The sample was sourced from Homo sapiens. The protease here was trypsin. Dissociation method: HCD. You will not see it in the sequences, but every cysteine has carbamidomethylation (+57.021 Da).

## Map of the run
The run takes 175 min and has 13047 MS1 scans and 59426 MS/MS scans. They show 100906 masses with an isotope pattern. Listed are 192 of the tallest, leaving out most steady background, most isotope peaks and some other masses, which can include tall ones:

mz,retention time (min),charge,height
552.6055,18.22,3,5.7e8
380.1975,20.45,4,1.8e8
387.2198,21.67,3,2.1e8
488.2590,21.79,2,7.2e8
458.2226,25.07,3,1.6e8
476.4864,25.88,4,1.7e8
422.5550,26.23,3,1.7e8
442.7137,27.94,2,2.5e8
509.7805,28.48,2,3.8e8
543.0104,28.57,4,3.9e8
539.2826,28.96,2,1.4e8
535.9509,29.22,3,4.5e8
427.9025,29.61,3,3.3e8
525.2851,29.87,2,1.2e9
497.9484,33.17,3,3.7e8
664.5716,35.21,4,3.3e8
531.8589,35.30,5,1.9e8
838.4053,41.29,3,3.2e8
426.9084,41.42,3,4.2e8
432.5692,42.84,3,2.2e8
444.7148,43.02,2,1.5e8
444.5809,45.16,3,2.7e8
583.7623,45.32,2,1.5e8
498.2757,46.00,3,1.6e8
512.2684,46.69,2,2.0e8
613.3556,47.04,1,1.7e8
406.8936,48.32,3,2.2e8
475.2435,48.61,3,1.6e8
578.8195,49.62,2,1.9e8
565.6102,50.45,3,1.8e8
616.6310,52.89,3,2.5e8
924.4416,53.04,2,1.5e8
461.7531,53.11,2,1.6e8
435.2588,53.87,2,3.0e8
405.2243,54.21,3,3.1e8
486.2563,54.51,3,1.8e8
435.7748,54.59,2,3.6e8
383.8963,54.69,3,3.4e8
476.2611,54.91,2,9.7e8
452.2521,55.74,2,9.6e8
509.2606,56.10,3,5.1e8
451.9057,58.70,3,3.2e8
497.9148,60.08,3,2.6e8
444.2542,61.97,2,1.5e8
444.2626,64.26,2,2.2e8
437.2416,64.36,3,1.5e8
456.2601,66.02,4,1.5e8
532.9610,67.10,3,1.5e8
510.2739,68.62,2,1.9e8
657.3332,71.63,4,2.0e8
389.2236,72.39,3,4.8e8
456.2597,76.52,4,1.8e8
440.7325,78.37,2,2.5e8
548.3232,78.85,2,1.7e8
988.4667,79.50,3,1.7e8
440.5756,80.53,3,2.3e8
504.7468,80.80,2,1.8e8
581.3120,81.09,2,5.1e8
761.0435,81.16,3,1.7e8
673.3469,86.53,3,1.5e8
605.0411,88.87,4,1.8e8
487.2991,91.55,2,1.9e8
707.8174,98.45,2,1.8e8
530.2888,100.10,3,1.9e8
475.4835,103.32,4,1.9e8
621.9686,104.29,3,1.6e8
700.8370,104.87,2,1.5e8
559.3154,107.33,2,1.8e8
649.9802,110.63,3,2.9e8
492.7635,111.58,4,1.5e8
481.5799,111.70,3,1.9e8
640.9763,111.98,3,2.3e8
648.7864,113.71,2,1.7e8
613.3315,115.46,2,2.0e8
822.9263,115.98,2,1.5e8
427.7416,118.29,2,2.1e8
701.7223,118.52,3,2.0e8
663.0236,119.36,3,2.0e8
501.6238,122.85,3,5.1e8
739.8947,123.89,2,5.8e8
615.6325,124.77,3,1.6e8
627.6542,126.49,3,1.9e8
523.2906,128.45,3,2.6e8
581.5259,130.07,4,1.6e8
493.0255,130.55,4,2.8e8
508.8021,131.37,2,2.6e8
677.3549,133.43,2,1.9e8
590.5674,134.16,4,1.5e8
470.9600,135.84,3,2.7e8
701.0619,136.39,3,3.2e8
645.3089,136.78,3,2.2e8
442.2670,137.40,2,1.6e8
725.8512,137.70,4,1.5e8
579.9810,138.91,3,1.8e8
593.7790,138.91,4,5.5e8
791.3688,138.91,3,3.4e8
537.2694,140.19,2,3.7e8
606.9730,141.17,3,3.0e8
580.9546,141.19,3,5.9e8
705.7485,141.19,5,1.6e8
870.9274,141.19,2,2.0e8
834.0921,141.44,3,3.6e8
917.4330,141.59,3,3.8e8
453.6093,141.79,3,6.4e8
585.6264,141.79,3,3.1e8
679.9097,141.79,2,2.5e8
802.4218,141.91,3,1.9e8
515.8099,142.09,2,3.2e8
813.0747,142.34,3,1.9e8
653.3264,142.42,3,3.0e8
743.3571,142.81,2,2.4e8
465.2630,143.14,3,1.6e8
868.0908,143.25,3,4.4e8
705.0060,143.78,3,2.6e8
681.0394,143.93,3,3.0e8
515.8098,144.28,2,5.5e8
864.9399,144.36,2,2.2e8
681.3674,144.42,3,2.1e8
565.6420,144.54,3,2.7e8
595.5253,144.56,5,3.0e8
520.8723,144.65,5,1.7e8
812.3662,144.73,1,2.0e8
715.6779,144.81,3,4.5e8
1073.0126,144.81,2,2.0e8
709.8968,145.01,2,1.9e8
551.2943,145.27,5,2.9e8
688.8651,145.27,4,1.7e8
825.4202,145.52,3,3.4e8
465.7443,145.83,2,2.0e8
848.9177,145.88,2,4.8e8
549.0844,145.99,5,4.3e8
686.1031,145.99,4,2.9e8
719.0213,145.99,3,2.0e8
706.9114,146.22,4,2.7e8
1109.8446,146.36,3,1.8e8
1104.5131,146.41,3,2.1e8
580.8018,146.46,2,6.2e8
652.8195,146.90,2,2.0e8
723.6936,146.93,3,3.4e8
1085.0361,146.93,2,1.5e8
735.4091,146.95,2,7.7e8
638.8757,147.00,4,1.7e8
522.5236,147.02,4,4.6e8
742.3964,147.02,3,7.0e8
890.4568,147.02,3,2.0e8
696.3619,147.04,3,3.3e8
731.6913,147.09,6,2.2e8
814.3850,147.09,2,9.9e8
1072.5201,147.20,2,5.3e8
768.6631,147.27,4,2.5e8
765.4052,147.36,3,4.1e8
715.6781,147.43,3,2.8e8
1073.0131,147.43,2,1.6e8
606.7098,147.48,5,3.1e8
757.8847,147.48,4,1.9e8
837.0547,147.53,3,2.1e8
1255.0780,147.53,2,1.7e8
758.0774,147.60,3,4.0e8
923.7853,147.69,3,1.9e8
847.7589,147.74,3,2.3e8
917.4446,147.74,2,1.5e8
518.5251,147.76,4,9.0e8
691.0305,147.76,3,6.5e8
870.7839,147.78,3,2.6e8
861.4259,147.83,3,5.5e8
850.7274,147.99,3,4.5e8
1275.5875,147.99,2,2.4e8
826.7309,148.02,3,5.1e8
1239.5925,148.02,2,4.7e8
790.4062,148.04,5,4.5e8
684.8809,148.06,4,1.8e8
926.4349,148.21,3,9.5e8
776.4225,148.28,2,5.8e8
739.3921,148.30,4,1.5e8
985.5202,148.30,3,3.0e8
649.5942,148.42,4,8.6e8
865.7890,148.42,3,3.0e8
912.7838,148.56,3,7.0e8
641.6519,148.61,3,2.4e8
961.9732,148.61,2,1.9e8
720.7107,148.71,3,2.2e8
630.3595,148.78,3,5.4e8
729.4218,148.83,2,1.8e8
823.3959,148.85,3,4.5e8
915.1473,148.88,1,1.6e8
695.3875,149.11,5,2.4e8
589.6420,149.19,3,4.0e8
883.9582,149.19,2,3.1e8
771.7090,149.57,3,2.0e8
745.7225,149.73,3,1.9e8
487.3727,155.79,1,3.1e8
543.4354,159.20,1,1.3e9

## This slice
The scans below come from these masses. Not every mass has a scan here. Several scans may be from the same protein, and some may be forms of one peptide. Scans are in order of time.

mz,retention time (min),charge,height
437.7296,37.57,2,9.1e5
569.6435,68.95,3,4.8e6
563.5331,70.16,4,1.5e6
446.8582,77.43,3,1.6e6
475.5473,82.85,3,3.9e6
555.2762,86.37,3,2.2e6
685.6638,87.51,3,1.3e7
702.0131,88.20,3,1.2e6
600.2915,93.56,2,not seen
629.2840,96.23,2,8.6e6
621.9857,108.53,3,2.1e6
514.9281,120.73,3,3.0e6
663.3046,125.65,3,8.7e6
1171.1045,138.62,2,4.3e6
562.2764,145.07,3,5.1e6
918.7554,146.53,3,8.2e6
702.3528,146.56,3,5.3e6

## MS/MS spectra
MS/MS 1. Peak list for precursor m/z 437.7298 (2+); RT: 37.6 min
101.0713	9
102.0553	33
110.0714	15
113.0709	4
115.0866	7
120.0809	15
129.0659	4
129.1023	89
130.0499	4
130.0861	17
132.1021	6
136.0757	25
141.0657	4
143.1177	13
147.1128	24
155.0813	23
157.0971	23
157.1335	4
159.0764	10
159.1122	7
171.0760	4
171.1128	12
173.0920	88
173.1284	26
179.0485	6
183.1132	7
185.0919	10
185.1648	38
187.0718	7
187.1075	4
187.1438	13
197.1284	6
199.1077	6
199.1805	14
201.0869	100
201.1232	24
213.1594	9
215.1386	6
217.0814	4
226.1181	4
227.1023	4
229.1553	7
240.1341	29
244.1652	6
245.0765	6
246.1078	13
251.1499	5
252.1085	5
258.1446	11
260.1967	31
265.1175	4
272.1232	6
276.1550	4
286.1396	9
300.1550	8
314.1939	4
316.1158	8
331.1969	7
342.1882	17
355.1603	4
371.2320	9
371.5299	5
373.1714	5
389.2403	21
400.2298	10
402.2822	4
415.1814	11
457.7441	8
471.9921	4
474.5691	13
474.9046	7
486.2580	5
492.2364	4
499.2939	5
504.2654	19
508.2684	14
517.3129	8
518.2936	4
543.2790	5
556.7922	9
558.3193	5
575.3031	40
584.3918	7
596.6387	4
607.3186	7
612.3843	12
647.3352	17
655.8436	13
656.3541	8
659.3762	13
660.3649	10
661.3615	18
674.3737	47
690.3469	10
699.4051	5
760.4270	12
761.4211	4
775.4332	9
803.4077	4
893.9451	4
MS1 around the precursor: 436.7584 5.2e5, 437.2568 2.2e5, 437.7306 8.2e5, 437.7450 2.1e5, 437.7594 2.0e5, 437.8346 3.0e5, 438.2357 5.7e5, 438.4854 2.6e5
Putative IDs:
  AEVADEKL 99%
What each peak is:
  102.0553 imm(E)
  132.1021 y1
  173.0920 a2
  201.0869 b2
  260.1967 y2
  286.1396 internal-VAD
  300.1550 b3
  316.1158 internal-ADE
  355.1603 internal-DEK-H2O
  371.2320 y3-H2O
  373.1714 internal-DEK
  389.2403 y3
  415.1814 internal-EVAD
  486.2580 y4-H2O
  504.2654 y4
  575.3031 y5
  674.3737 y6
  803.4077 y7

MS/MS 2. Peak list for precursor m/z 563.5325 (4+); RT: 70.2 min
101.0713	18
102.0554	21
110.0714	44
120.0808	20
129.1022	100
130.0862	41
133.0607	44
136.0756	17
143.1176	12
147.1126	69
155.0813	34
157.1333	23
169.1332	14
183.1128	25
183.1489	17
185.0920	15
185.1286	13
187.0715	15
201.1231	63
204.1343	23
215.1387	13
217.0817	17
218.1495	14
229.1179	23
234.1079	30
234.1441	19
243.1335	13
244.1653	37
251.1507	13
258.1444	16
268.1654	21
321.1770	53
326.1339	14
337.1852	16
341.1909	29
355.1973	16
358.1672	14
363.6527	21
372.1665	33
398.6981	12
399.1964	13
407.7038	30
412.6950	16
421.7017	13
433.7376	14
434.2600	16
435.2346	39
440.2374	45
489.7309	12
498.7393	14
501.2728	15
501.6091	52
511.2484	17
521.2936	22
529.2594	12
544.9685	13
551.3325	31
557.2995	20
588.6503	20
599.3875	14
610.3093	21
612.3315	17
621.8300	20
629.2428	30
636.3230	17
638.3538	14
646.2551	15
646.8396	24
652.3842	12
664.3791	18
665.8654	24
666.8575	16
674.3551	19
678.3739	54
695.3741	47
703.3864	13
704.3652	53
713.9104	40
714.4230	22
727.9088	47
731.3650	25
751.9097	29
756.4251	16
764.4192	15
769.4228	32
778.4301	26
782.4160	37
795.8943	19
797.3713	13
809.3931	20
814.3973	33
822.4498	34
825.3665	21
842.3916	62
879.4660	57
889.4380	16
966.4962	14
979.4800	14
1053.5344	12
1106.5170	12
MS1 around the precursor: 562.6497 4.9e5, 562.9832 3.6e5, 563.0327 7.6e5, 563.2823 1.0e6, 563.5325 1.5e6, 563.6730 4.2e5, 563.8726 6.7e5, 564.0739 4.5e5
Putative IDs:
  QGGRCSPVPGLSSSPSGSPLHGK as its M+2 isotope 99%
What each peak is:
  101.0713 a1
  110.0714 imm(H)
  129.1022 y1-H2O
  130.0862 y1-NH3
  147.1126 y1
  204.1343 y2
  258.1444 internal-GLS
  268.1654 internal-PGL
  341.1909 y3
  355.1973 internal-PGLS
  363.6527 b7-NH3^2
  372.1665 b7^2
  412.6950 b8-H2O^2
  421.7017 b8^2
  435.2346 internal-SPLH
  440.2374 y9^2
  489.7309 b10-H2O^2
  498.7393 b10^2
  529.2594 internal-PGLSSS
  551.3325 y5
  629.2428 b6-NH3
  638.3538 y6
  646.8396 y14-H2O^2
  695.3741 y7
  704.3652 y15^2
  782.4160 y8
  797.3713 b17-H2O^2
  814.3973 a8
  825.3665 b8-NH3
  842.3916 b8
  879.4660 y9
  966.4962 y10
  1053.5344 y11

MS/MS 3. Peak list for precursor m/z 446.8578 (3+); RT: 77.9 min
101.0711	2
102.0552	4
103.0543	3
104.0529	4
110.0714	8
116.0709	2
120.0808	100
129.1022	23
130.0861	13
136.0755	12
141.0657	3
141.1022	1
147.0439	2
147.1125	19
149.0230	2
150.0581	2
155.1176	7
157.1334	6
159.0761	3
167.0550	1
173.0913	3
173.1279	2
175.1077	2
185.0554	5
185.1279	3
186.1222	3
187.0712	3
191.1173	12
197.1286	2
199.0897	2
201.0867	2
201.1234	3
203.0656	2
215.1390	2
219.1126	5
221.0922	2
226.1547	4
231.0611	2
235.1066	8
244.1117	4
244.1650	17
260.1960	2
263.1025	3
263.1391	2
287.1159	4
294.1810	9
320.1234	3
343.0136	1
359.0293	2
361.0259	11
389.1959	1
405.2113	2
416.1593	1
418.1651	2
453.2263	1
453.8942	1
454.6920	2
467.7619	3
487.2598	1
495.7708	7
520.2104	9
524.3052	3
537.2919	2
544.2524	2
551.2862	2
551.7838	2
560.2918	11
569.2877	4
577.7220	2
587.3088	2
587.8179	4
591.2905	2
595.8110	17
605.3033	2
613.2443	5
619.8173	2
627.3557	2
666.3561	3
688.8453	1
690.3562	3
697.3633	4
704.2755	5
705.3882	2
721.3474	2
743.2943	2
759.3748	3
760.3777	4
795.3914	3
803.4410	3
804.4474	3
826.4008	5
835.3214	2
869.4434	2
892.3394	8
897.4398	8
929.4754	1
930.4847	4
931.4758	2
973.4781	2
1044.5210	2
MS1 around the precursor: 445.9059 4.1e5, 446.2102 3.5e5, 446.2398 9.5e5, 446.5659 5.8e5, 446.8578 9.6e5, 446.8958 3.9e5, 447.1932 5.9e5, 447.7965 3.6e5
Putative IDs:
  IADFGMCKEHM 99%
What each peak is:
  102.0552 imm(E)
  104.0529 imm(M)
  110.0714 imm(H)
  120.0808 imm(F)
  150.0581 y1
  157.1334 a2
  185.1279 b2
  287.1159 y2
  320.1234 internal-DFG
  416.1593 y3
  418.1651 y6^2
  520.2104 y8^2
  544.2524 y4
  577.7220 y9^2
  613.2443 y10^2
  704.2755 y5
  835.3214 y6
  892.3394 y7

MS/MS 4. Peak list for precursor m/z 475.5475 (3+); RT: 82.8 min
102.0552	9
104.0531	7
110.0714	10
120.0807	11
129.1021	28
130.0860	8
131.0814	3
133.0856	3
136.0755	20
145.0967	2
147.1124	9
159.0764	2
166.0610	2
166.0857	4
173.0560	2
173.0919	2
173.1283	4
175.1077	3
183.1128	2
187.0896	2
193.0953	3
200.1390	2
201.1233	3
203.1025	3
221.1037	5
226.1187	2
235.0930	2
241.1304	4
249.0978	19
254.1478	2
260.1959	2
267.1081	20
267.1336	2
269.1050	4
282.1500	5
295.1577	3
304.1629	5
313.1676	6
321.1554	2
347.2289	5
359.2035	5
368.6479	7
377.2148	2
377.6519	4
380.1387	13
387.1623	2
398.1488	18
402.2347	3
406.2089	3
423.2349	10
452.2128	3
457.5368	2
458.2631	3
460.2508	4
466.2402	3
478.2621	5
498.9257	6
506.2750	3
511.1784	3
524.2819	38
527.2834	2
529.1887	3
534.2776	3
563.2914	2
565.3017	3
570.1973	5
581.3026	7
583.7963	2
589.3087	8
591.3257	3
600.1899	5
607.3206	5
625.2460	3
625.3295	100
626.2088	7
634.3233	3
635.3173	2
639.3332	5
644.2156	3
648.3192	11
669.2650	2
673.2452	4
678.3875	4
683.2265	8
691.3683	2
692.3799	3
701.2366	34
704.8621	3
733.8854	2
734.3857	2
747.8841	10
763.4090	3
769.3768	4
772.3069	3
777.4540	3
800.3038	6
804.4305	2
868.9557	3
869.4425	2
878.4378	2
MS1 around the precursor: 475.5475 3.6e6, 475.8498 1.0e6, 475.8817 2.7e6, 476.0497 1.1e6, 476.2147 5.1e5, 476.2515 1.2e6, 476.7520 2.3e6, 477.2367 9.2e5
Putative IDs:
  EHMMDGVTTRTF 99%
What each peak is:
  102.0552 a1
  104.0531 imm(M)
  110.0714 imm(H)
  120.0807 imm(F)
  166.0857 y1
  173.0560 internal-DG
  173.1283 internal-VT-CO
  175.1077 internal-TT-CO
  183.1128 internal-VT-H2O
  201.1233 internal-VT
  203.1025 internal-TT
  249.0978 b2-H2O
  267.1081 b2
  267.1336 y2
  269.1050 internal-HM
  304.1629 y5-H2O^2
  313.1676 y5^2
  359.2035 internal-TTR
  380.1387 b3-H2O
  398.1488 b3
  406.2089 y3-NH3
  423.2349 y3
  460.2508 internal-TTRT
  506.2750 y4-H2O
  511.1784 b4-H2O
  524.2819 y4
  529.1887 b4
  607.3206 y5-H2O
  625.3295 y5
  626.2088 b5-H2O
  644.2156 b5
  673.2452 a6
  683.2265 b6-H2O
  701.2366 b6
  763.4090 y7-H2O
  772.3069 a7
  800.3038 b7
  878.4378 y8-H2O

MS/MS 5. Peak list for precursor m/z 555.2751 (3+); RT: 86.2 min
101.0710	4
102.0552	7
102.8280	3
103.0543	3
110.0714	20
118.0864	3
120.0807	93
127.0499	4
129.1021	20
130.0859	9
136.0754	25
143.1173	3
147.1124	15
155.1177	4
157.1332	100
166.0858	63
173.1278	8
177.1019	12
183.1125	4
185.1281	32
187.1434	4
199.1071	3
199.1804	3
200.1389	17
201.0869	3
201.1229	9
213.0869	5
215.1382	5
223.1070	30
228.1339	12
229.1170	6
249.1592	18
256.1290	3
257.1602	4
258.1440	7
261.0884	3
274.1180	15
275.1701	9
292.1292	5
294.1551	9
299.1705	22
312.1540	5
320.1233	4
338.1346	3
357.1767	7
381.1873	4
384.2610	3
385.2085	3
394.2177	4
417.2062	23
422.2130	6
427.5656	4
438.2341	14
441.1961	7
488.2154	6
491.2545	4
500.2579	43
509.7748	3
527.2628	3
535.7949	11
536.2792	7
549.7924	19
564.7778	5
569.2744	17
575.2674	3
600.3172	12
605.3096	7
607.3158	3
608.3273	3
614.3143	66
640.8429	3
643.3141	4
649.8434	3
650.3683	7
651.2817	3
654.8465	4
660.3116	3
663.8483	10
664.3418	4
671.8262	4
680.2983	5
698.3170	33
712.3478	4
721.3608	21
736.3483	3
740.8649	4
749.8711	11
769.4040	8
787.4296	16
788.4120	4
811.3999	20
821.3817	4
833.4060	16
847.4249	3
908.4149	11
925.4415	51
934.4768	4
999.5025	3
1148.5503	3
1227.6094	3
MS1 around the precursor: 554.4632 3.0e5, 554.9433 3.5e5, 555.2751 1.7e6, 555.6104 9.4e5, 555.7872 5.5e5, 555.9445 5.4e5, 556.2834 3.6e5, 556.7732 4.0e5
Putative IDs:
  VGHSIRHPDVEVDGF 99%
What each peak is:
  102.0552 imm(E)
  110.0714 imm(H)
  120.0807 imm(F)
  129.1021 a2
  166.0858 y1
  223.1070 y2
  294.1551 b3
  312.1540 internal-PDV
  320.1233 y3-H2O
  338.1346 y3
  381.1873 b4
  394.2177 b7^2
  441.1961 internal-PDVE
  491.2545 b9-H2O^2
  500.2579 b9^2
  549.7924 b10^2
  605.3096 b11-H2O^2
  614.3143 b11^2
  650.3683 b6
  654.8465 b12-H2O^2
  663.8483 b12^2
  721.3608 b13^2
  740.8649 b14-H2O^2
  749.8711 b14^2
  787.4296 b7
  999.5025 b9
  1227.6094 b11

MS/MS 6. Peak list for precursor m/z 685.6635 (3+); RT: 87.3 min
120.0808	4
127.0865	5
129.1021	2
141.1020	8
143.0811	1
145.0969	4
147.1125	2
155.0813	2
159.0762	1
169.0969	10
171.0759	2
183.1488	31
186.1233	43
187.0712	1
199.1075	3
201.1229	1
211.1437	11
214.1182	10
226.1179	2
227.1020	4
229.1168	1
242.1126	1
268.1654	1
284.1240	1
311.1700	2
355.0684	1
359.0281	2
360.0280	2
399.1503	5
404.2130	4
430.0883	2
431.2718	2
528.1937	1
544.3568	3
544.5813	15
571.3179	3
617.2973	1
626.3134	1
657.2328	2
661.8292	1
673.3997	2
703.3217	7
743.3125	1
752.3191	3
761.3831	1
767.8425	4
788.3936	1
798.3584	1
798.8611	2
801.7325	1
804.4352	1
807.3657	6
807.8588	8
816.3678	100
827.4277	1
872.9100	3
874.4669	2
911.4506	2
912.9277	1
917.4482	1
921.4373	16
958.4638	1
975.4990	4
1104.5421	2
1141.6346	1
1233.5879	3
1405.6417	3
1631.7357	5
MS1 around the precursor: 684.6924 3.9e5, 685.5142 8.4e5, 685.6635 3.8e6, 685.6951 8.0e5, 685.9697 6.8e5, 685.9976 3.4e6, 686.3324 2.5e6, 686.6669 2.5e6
Putative IDs:
  NVPIPEGDEEGNMELRQK 99%
What each peak is:
  129.1021 y1-H2O
  147.1125 y1
  159.0762 internal-EG-CO
  183.1488 internal-PI-CO
  186.1233 a2
  187.0712 internal-EG
  199.1075 internal-PE-CO
  211.1437 internal-PI
  214.1182 b2
  227.1020 internal-PE
  284.1240 internal-PEG
  311.1700 b3
  399.1503 internal-PEGD
  431.2718 y3
  528.1937 internal-PEGDE
  544.3568 y4
  617.2973 y10^2
  657.2328 internal-PEGDEE
  673.3997 y5
  703.3217 y12^2
  767.8425 y13^2
  804.4352 y6
  807.3657 y14-H2O^2
  807.8588 y14-NH3^2
  816.3678 y14^2
  872.9100 y15^2
  912.9277 y16-NH3^2
  921.4373 y16^2
  975.4990 y8
  1104.5421 y9
  1233.5879 y10
  1405.6417 y12
  1631.7357 y14

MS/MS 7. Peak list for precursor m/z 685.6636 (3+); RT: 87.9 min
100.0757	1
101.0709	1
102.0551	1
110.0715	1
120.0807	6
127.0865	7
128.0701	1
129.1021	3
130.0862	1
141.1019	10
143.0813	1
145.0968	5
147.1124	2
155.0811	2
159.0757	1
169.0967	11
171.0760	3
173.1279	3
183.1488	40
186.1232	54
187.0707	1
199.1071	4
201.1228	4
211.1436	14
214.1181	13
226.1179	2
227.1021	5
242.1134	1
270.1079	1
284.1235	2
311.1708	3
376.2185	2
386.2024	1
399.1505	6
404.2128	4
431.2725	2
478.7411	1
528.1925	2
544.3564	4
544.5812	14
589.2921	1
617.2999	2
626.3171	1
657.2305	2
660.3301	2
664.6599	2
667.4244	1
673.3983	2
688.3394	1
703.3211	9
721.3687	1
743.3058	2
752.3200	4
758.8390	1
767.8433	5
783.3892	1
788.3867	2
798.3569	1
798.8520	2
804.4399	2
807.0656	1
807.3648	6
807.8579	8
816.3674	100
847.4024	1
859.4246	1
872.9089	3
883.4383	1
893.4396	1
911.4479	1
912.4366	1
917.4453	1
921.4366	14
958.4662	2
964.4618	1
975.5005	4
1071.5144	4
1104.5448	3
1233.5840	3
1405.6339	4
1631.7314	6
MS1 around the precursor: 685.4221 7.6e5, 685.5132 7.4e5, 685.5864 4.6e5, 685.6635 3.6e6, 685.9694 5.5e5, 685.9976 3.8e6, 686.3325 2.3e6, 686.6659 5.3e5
The same precursor as scan 6. Shared peaks include scan 6's y10^2, y12, y12^2, y13^2, y14, y14^2, y15^2 and y16^2.
Putative IDs:
  NVPIPEGDEEGNMELRQK 99%
What each peak is:
  101.0709 imm(Q)
  102.0551 imm(E)
  129.1021 y1-H2O
  130.0862 y1-NH3
  147.1124 y1
  159.0757 internal-EG-CO
  183.1488 internal-PI-CO
  186.1232 a2
  187.0707 internal-EG
  199.1071 internal-PE-CO
  211.1436 internal-PI
  214.1181 b2
  227.1021 internal-PE
  284.1235 internal-PEG
  311.1708 b3
  399.1505 internal-PEGD
  431.2725 y3
  528.1925 internal-PEGDE
  544.3564 y4
  617.2999 y10^2
  657.2305 internal-PEGDEE
  673.3983 y5
  703.3211 y12^2
  758.8390 y13-H2O^2
  767.8433 y13^2
  804.4399 y6
  807.3648 y14-H2O^2
  807.8579 y14-NH3^2
  816.3674 y14^2
  872.9089 y15^2
  912.4366 y16-H2O^2
  921.4366 y16^2
  975.5005 y8
  1104.5448 y9
  1233.5840 y10
  1405.6339 y12
  1631.7314 y14

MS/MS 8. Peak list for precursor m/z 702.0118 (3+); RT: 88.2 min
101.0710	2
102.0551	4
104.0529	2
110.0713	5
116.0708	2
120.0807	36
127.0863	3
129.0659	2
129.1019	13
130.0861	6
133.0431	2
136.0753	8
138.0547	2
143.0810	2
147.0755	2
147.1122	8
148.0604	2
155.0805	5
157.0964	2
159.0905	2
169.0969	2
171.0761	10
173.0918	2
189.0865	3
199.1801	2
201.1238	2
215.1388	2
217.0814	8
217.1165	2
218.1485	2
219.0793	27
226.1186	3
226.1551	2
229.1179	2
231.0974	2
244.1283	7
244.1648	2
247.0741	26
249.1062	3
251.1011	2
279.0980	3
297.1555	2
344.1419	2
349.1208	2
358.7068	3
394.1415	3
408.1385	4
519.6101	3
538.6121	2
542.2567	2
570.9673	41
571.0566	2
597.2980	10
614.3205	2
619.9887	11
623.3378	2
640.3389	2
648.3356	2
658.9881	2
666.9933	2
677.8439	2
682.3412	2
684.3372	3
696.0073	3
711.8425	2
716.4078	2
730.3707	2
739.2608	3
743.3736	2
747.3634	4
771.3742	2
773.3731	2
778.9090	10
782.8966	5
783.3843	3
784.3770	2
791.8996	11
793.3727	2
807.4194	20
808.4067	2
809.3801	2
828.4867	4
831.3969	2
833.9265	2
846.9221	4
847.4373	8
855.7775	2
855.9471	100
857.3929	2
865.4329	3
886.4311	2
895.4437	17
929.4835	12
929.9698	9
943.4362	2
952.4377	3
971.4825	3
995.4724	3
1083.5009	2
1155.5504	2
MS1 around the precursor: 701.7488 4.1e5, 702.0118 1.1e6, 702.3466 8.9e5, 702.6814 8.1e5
Putative IDs:
  DMFPGPYPRTPEERAAAAK 90%
What each peak is:
  102.0551 imm(E)
  104.0529 imm(M)
  120.0807 imm(F)
  127.0863 internal-PG-CO
  129.1019 y1-H2O
  130.0861 y1-NH3
  136.0753 imm(Y)
  143.0810 internal-AA
  147.1122 y1
  155.0805 internal-PG
  201.1238 y2-NH3
  218.1485 y2
  219.0793 a2
  247.0741 b2
  358.7068 y7^2
  394.1415 b3
  570.9673 y16^3
  619.9887 y17^3
  640.3389 y12-NH3^2
  696.0073 parent-H2O^3
  716.4078 y7
  778.9090 y14^2
  807.4194 y15^2
  847.4373 y16-NH3^2
  855.9471 y16^2
  929.4835 y17^2

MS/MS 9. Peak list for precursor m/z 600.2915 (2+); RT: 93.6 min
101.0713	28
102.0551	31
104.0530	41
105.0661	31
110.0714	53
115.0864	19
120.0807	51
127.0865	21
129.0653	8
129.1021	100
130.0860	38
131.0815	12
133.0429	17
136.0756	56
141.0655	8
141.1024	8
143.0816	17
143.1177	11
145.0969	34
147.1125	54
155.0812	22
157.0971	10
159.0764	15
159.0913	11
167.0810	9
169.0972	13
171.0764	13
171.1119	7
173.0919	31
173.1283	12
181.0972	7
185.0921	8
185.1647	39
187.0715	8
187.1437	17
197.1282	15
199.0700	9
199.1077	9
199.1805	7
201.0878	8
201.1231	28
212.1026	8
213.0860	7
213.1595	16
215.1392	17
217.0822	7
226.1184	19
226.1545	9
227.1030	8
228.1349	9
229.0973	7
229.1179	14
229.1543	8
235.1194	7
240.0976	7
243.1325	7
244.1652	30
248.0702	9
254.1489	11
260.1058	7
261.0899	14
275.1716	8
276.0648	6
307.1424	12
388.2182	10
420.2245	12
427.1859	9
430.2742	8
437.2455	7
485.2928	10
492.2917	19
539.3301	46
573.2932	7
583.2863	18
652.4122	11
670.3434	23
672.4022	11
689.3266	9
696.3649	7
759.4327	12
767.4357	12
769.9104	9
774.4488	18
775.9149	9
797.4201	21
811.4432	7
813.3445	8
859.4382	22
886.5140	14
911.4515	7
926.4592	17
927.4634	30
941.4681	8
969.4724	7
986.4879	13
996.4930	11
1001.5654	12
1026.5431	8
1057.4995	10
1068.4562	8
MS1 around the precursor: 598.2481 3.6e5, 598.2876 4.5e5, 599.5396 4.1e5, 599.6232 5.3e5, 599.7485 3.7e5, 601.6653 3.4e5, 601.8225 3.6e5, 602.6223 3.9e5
Putative IDs:
  AAMETIYLCK 99%
What each peak is:
  102.0551 imm(E)
  104.0530 imm(M)
  115.0864 a2
  129.1021 y1-H2O
  130.0860 y1-NH3
  133.0429 imm(C(cam))
  136.0756 imm(Y)
  143.0816 b2
  147.1125 y1
  307.1424 y2
  420.2245 y3
  583.2863 y4
  696.3649 y5
  797.4201 y6
  926.4592 y7
  1057.4995 y8

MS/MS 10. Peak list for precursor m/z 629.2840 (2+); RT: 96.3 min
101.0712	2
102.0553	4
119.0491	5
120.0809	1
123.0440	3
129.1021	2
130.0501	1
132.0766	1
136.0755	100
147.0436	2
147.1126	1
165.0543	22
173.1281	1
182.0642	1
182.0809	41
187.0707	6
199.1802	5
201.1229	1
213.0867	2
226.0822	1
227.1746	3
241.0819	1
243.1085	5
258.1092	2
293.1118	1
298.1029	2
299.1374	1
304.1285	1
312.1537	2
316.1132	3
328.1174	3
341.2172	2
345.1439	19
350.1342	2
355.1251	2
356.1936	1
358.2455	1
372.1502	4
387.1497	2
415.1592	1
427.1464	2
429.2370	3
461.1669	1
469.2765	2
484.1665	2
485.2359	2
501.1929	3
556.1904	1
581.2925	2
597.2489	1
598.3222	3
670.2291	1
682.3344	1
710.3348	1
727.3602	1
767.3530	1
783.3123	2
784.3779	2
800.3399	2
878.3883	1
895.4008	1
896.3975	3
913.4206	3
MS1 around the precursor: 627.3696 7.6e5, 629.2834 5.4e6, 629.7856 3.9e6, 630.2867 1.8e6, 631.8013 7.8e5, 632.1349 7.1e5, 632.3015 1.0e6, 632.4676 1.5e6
Putative IDs:
  LLNQEEGEYY 99%
What each peak is:
  101.0712 imm(Q)
  102.0553 imm(E)
  136.0755 imm(Y)
  182.0809 y1
  187.0707 internal-EG
  199.1802 a2
  227.1746 b2
  243.1085 internal-NQ
  258.1092 internal-QE
  293.1118 internal-EY
  298.1029 internal-EEG-H2O
  316.1132 internal-EEG
  341.2172 b3
  345.1439 y2
  350.1342 internal-GEY
  356.1936 internal-LNQ
  372.1502 internal-NQE
  387.1497 internal-QEE
  469.2765 b4
  485.2359 internal-LNQE
  501.1929 internal-NQEE
  581.2925 b5-NH3
  598.3222 b5
  710.3348 b6-NH3
  727.3602 b6
  767.3530 b7-NH3
  784.3779 b7
  896.3975 b8-NH3
  913.4206 b8

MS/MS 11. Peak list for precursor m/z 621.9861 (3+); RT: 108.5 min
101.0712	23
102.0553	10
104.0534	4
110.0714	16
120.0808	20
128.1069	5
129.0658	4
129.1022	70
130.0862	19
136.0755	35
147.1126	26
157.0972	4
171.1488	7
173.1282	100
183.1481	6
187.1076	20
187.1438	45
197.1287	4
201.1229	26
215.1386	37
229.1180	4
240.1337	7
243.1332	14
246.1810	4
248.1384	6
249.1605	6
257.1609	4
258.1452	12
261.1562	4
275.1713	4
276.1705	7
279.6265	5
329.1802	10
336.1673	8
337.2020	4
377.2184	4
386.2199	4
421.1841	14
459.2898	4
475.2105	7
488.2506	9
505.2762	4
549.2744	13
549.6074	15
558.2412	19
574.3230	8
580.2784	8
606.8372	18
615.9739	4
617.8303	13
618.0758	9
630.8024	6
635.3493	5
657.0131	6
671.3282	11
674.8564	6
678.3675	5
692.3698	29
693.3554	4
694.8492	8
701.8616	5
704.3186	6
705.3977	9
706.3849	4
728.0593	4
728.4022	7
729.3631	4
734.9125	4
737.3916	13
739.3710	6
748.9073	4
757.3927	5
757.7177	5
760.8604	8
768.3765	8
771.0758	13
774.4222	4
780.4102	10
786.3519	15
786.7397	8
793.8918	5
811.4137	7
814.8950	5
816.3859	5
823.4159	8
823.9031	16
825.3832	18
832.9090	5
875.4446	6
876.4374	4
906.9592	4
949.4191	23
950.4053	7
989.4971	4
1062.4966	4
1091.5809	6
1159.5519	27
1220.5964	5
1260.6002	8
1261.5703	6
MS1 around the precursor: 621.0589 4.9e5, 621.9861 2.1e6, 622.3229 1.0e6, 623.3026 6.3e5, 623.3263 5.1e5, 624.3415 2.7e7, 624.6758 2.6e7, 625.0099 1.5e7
Putative IDs:
  SIQFKTPIYDLHCNK 99%
What each peak is:
  101.0712 imm(Q)
  110.0714 imm(H)
  120.0808 imm(F)
  129.1022 y1-H2O
  130.0862 y1-NH3
  136.0755 imm(Y)
  147.1126 y1
  173.1282 a2
  201.1229 b2
  229.1180 internal-DL
  261.1562 y2
  276.1705 internal-FK
  279.6265 y4^2
  329.1802 b3
  336.1673 y5^2
  377.2184 internal-FKT
  421.1841 y3
  475.2105 y7^2
  505.2762 internal-QFKT
  558.2412 y4
  580.2784 y9^2
  615.9739 parent-H2O^3
  630.8024 y10^2
  671.3282 y5
  694.8492 y11^2
  705.3977 b6
  739.3710 internal-PIYDLH
  768.3765 y12^2
  786.3519 y6
  793.8918 b13-NH3^2
  823.4159 y13-H2O^2
  823.9031 y13-NH3^2
  949.4191 y7
  1062.4966 y8
  1159.5519 y9
  1260.6002 y10

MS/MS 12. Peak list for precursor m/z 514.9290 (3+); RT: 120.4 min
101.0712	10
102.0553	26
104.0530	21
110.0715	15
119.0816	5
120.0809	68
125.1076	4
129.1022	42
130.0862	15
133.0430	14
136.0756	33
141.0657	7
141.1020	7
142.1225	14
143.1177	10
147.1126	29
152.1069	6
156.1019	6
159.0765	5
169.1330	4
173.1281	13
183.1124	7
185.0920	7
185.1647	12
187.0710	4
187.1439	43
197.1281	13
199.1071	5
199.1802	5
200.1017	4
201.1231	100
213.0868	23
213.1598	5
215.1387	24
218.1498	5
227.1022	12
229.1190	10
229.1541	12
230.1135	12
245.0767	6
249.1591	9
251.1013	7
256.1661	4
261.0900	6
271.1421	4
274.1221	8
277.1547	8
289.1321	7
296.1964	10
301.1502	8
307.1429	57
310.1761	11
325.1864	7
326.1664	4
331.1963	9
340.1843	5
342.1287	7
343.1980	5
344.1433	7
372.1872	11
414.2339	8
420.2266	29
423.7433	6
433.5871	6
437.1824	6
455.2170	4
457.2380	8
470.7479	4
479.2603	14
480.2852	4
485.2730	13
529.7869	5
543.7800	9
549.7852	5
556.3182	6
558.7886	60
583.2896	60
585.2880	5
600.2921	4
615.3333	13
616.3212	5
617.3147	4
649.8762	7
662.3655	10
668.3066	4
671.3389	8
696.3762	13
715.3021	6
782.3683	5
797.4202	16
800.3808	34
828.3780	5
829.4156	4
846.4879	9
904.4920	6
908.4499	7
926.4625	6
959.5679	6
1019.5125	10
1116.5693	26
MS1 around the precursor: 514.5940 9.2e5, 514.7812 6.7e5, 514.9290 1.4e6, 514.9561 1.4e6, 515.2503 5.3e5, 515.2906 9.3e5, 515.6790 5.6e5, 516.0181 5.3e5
Putative IDs:
  ITQAAMETIYLCK as its M+1 isotope 99%
What each peak is:
  101.0712 imm(Q)
  102.0553 imm(E)
  104.0530 imm(M)
  129.1022 y1-H2O
  130.0862 y1-NH3
  133.0430 imm(C(cam))
  136.0756 imm(Y)
  147.1126 y1
  187.1439 a2
  197.1281 b2-H2O
  215.1387 b2
  271.1421 internal-QAA
  274.1221 internal-AAM
  289.1321 y2-H2O
  301.1502 internal-TQA
  307.1429 y2
  325.1864 b3-H2O
  326.1664 b3-NH3
  343.1980 b3
  372.1872 internal-TQAA
  414.2339 b4
  420.2266 y3
  437.1824 internal-YLC
  485.2730 b5
  583.2896 y4
  600.2921 y10^2
  696.3762 y5
  797.4202 y6
  908.4499 y7-H2O
  926.4625 y7

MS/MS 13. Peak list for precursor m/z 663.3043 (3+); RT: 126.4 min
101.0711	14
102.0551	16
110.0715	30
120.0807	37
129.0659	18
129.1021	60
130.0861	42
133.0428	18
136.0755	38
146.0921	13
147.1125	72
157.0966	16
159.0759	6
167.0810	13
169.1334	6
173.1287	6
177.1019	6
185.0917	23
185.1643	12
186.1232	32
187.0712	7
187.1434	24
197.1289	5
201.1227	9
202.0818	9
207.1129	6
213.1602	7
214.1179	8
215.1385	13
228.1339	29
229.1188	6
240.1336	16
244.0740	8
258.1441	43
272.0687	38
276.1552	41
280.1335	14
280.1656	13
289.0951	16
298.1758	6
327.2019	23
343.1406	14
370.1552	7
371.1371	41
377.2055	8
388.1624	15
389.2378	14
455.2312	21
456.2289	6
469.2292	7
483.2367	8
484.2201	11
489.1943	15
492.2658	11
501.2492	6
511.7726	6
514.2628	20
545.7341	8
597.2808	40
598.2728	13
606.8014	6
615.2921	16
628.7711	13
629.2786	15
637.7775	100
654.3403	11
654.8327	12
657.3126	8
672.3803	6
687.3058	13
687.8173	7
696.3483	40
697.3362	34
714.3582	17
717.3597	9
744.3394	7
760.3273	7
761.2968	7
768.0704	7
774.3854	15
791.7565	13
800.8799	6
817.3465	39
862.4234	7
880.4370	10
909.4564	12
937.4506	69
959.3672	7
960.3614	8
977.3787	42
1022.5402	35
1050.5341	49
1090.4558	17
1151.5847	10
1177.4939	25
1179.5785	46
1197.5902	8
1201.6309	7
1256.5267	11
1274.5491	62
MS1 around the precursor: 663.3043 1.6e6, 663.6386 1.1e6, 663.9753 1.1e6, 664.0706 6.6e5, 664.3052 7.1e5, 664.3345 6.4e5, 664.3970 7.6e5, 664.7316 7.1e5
Putative IDs:
  QCVINVPSLCGMDHTEK 99%
What each peak is:
  101.0711 a1
  102.0551 imm(E)
  110.0715 imm(H)
  129.1021 y1-H2O
  130.0861 y1-NH3
  133.0428 imm(C(cam))
  147.1125 y1
  157.0966 internal-PS-CO
  167.0810 internal-PS-H2O
  169.1334 internal-VP-CO
  173.1287 internal-SL-CO
  185.0917 internal-PS
  185.1643 internal-VI-CO
  186.1232 internal-NV-CO
  197.1289 internal-VP
  201.1227 internal-SL
  213.1602 internal-VI
  214.1179 internal-NV
  228.1339 internal-IN
  258.1441 y2-H2O
  272.0687 b2-NH3
  276.1552 y2
  280.1656 internal-PSL-H2O
  289.0951 b2
  298.1758 internal-PSL
  327.2019 internal-VIN
  370.1552 b3-H2O
  371.1371 b3-NH3
  377.2055 y3
  388.1624 b3
  483.2367 b4-H2O
  484.2201 b4-NH3
  489.1943 y8^2
  501.2492 b4
  514.2628 y4
  545.7341 y9^2
  597.2808 b5-H2O
  598.2728 b5-NH3
  615.2921 b5
  628.7711 y11-H2O^2
  629.2786 y5
  637.7775 y11^2
  687.3058 y12^2
  696.3483 b6-H2O
  697.3362 b6-NH3
  714.3582 b6
  744.3394 y13^2
  760.3273 y6
  800.8799 y14^2
  817.3465 y7
  880.4370 b8-H2O
  959.3672 y8-H2O
  960.3614 y8-NH3
  977.3787 y8
  1090.4558 y9
  1177.4939 y10
  1256.5267 y11-H2O
  1274.5491 y11

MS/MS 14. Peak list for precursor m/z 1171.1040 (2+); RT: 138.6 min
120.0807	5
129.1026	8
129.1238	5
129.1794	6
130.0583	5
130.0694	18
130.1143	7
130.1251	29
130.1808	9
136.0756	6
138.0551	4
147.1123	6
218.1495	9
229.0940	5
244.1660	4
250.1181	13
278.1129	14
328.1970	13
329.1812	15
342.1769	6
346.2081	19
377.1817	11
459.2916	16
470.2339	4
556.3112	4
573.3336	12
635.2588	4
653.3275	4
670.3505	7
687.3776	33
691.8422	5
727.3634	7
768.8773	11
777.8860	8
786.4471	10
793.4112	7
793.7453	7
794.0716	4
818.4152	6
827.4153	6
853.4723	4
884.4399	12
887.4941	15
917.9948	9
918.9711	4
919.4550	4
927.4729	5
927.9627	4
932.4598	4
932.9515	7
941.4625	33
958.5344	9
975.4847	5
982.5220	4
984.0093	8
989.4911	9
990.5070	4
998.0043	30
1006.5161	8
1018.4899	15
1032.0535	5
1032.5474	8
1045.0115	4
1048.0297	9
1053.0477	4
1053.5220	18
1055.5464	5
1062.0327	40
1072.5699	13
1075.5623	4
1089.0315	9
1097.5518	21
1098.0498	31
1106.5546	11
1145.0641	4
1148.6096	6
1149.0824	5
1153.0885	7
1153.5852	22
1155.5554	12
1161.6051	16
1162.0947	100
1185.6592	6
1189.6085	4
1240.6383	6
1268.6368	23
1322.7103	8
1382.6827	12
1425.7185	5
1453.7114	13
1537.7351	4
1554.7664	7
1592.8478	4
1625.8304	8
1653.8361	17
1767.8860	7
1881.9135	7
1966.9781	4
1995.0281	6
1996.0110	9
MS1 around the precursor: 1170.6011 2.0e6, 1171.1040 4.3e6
Putative IDs:
  NYVEELNRHLNATVNNLQAK as its M+1 isotope 99%
What each peak is:
  129.1026 y1-H2O
  136.0756 imm(Y)
  147.1123 y1
  218.1495 y2
  229.0940 internal-NN
  250.1181 a2
  278.1129 b2
  328.1970 y3-H2O
  329.1812 y3-NH3
  342.1769 internal-NNL
  346.2081 y3
  377.1817 b3
  459.2916 y4
  470.2339 internal-NNLQ
  556.3112 y5-NH3
  573.3336 y5
  635.2588 b5
  670.3505 y6-NH3
  687.3776 y6
  691.8422 b11^2
  727.3634 b12^2
  768.8773 b13-H2O^2
  777.8860 b13^2
  786.4471 y7
  818.4152 b14-H2O^2
  827.4153 b14^2
  853.4723 y15^2
  884.4399 b15^2
  887.4941 y8
  917.9948 y16^2
  932.4598 b16-H2O^2
  932.9515 b16-NH3^2
  941.4625 b16^2
  958.5344 y9
  982.5220 y17^2
  989.4911 b17-NH3^2
  998.0043 b17^2
  1018.4899 b8
  1032.0535 y18^2
  1032.5474 y18^2 iso1
  1053.5220 b18-NH3^2
  1055.5464 y10-NH3
  1062.0327 b18^2
  1072.5699 y10
  1089.0315 b19-NH3^2
  1097.5518 b19^2
  1098.0498 b19^2 iso1
  1155.5554 b9
  1161.6051 parent-H2O^2
  1162.0947 parent-NH3^2
  1185.6592 y11
  1240.6383 a10
  1268.6368 b10
  1322.7103 y12
  1382.6827 b11
  1425.7185 a12
  1453.7114 b12
  1537.7351 b13-NH3
  1554.7664 b13
  1592.8478 y14
  1625.8304 a14
  1653.8361 b14
  1767.8860 b15
  1881.9135 b16

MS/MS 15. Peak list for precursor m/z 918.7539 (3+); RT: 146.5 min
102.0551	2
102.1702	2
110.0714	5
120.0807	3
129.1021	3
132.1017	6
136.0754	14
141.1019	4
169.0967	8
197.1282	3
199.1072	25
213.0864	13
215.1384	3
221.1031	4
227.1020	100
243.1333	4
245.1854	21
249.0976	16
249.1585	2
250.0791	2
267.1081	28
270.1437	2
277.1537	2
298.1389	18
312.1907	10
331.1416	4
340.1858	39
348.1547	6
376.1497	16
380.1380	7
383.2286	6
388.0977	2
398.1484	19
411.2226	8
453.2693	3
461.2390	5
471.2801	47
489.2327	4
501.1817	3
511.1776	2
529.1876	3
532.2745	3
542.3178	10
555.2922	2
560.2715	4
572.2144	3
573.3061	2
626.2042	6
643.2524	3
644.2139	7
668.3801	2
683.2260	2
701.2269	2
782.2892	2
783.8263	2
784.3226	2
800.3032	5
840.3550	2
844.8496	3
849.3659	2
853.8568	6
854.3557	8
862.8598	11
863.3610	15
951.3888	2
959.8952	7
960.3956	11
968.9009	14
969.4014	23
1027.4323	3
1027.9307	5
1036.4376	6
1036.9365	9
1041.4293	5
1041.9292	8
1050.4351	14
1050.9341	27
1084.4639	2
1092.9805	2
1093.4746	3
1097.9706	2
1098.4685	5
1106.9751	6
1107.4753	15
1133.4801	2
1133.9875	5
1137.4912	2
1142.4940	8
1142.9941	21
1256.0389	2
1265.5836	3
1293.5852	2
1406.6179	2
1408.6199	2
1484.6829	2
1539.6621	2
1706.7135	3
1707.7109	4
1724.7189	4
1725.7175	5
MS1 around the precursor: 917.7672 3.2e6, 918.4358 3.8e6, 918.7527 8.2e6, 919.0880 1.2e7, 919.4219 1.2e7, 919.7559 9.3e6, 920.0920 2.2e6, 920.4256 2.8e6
Against scan 4, this peptide measures about 1329.62 Da heavier. The peaks in common include scan 4's b2, b3, b4, b5 and b7.
Putative IDs:
  EHMMDGVTTRTFCGTPDYIAPEII 99%
What each peak is:
  102.0551 a1
  110.0714 imm(H)
  120.0807 imm(F)
  132.1017 y1
  136.0754 imm(Y)
  141.1019 internal-AP-CO
  169.0967 internal-AP
  199.1072 internal-TP
  213.0864 internal-PD
  215.1384 internal-EI-CO
  227.1020 internal-PE
  243.1333 internal-EI
  245.1854 y2
  249.0976 b2-H2O
  249.1585 internal-YI-CO
  267.1081 b2
  277.1537 internal-YI
  298.1389 internal-APE
  340.1858 internal-PEI
  376.1497 internal-PDY
  380.1380 b3-H2O
  398.1484 b3
  411.2226 internal-IAPE
  453.2693 y4-H2O
  471.2801 y4
  489.2327 internal-PDYI
  511.1776 b4-H2O
  529.1876 b4
  542.3178 y5
  560.2715 internal-PDYIA
  626.2042 b5-H2O
  644.2139 b5
  683.2260 b6-H2O
  782.2892 b7-H2O
  783.8263 b13^2
  784.3226 b13^2 iso1
  800.3032 b7
  853.8568 b15-H2O^2
  854.3557 b15-NH3^2
  862.8598 b15^2
  863.3610 b15^2 iso1
  959.8952 b17-H2O^2
  960.3956 b17-NH3^2
  968.9009 b17^2
  969.4014 b17^2 iso1
  1041.4293 b18-H2O^2
  1041.9292 b18-H2O^2 iso1
  1050.4351 b18^2
  1050.9341 b18^2 iso1
  1097.9706 b19-H2O^2
  1098.4685 b19-NH3^2
  1106.9751 b19^2
  1107.4753 b19^2 iso1
  1133.4801 b20-H2O^2
  1133.9875 b20-NH3^2
  1142.4940 b20^2
  1142.9941 b20^2 iso1
  1406.6179 b12
  1706.7135 b15-H2O
  1707.7109 b15-H2O iso1
  1724.7189 b15
  1725.7175 b15 iso1

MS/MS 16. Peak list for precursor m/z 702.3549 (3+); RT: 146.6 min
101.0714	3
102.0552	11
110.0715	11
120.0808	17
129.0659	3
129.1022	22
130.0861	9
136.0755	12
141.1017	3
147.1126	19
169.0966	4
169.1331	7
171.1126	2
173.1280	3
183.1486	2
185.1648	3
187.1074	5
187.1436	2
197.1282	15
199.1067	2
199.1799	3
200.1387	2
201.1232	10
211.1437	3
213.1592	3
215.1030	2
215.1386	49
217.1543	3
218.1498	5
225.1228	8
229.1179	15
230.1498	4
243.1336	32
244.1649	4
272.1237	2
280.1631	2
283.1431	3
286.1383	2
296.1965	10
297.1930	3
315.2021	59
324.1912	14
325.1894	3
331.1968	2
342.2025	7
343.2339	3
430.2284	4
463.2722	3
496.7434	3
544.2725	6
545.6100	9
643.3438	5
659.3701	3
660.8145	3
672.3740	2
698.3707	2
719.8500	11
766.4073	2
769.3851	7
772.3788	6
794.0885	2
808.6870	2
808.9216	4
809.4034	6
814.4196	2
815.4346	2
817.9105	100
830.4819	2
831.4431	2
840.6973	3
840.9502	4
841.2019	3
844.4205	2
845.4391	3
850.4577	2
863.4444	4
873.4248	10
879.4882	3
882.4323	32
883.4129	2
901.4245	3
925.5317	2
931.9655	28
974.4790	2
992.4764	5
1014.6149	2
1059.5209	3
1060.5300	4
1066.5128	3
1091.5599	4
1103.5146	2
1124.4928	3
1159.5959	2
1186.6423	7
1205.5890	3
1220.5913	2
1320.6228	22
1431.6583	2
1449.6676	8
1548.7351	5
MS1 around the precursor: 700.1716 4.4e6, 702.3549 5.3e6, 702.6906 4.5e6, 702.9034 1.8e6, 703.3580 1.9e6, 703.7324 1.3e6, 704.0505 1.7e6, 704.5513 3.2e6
Putative IDs:
  ELVEPVSRFFEEVNDPAK 99%
What each peak is:
  102.0552 a1
  120.0808 imm(F)
  129.1022 y1-H2O
  130.0861 y1-NH3
  141.1017 internal-PA-CO
  147.1126 y1
  169.0966 internal-PA
  169.1331 internal-PV-CO
  185.1648 internal-LV-CO
  187.1074 internal-VS
  197.1282 internal-PV
  200.1387 y2-H2O
  201.1232 y2-NH3
  213.1592 internal-LV
  215.1386 a2
  218.1498 y2
  225.1228 b2-H2O
  229.1179 internal-VE
  243.1336 b2
  297.1930 y3-H2O
  315.2021 y3
  324.1912 b3-H2O
  342.2025 b3
  430.2284 y4
  544.2725 y5
  643.3438 y6
  719.8500 y12^2
  769.3851 y13^2
  772.3788 y7
  809.4034 y14-NH3^2
  817.9105 y14^2
  873.4248 y15-H2O^2
  882.4323 y15^2
  883.4129 y8-H2O
  901.4245 y8
  931.9655 y16^2

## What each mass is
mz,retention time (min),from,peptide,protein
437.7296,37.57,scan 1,AEVADEKL,PRKCA
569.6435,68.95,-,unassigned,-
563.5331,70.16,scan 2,QGGRCSPVPGLSSSPSGSPLHGK as its M+2 isotope,BCAS3
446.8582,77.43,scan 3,IADFGMCKEHM,PRKCA
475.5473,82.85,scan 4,EHMMDGVTTRTF,PRKCA
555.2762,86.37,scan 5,VGHSIRHPDVEVDGF,PARP1
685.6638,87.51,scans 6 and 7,NVPIPEGDEEGNMELRQK,PRKCA
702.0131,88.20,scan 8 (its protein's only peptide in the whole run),DMFPGPYPRTPEERAAAAK,NDUFB8 (rests on one peptide)
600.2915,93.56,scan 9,AAMETIYLCK,RUFY3
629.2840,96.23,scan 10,LLNQEEGEYY,PRKCA (or a close relative)
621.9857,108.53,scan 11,SIQFKTPIYDLHCNK,BCAS3
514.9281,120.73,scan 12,ITQAAMETIYLCK as its M+1 isotope,RUFY3
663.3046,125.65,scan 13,QCVINVPSLCGMDHTEK,PRKCA
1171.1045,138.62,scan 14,NYVEELNRHLNATVNNLQAK as its M+1 isotope,RUFY3
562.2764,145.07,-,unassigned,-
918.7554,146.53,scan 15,EHMMDGVTTRTFCGTPDYIAPEII,PRKCA
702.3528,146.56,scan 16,ELVEPVSRFFEEVNDPAK,ACADVL

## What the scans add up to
- Scans 1, 3, 4, 6, 7, 10, 13 and 15: 7 peptides of Protein kinase C alpha type (PRKCA, P17252). These scans cover residues 142-158, 166-173, 277-304 and 479-510 of its 672 residues. 1 of the peptides could also come from a close relative.
- Scans 2 and 11: 2 peptides of BCAS3 microtubule associated cell migration factor (BCAS3, Q9H6U6). These scans cover residues 180-194 and 475-497 of its 928 residues.
- Scans 9, 12 and 14: 3 peptides of Protein RUFY3 (RUFY3, Q7L099). These scans cover residues 18-30 and 265-284 of its 469 residues.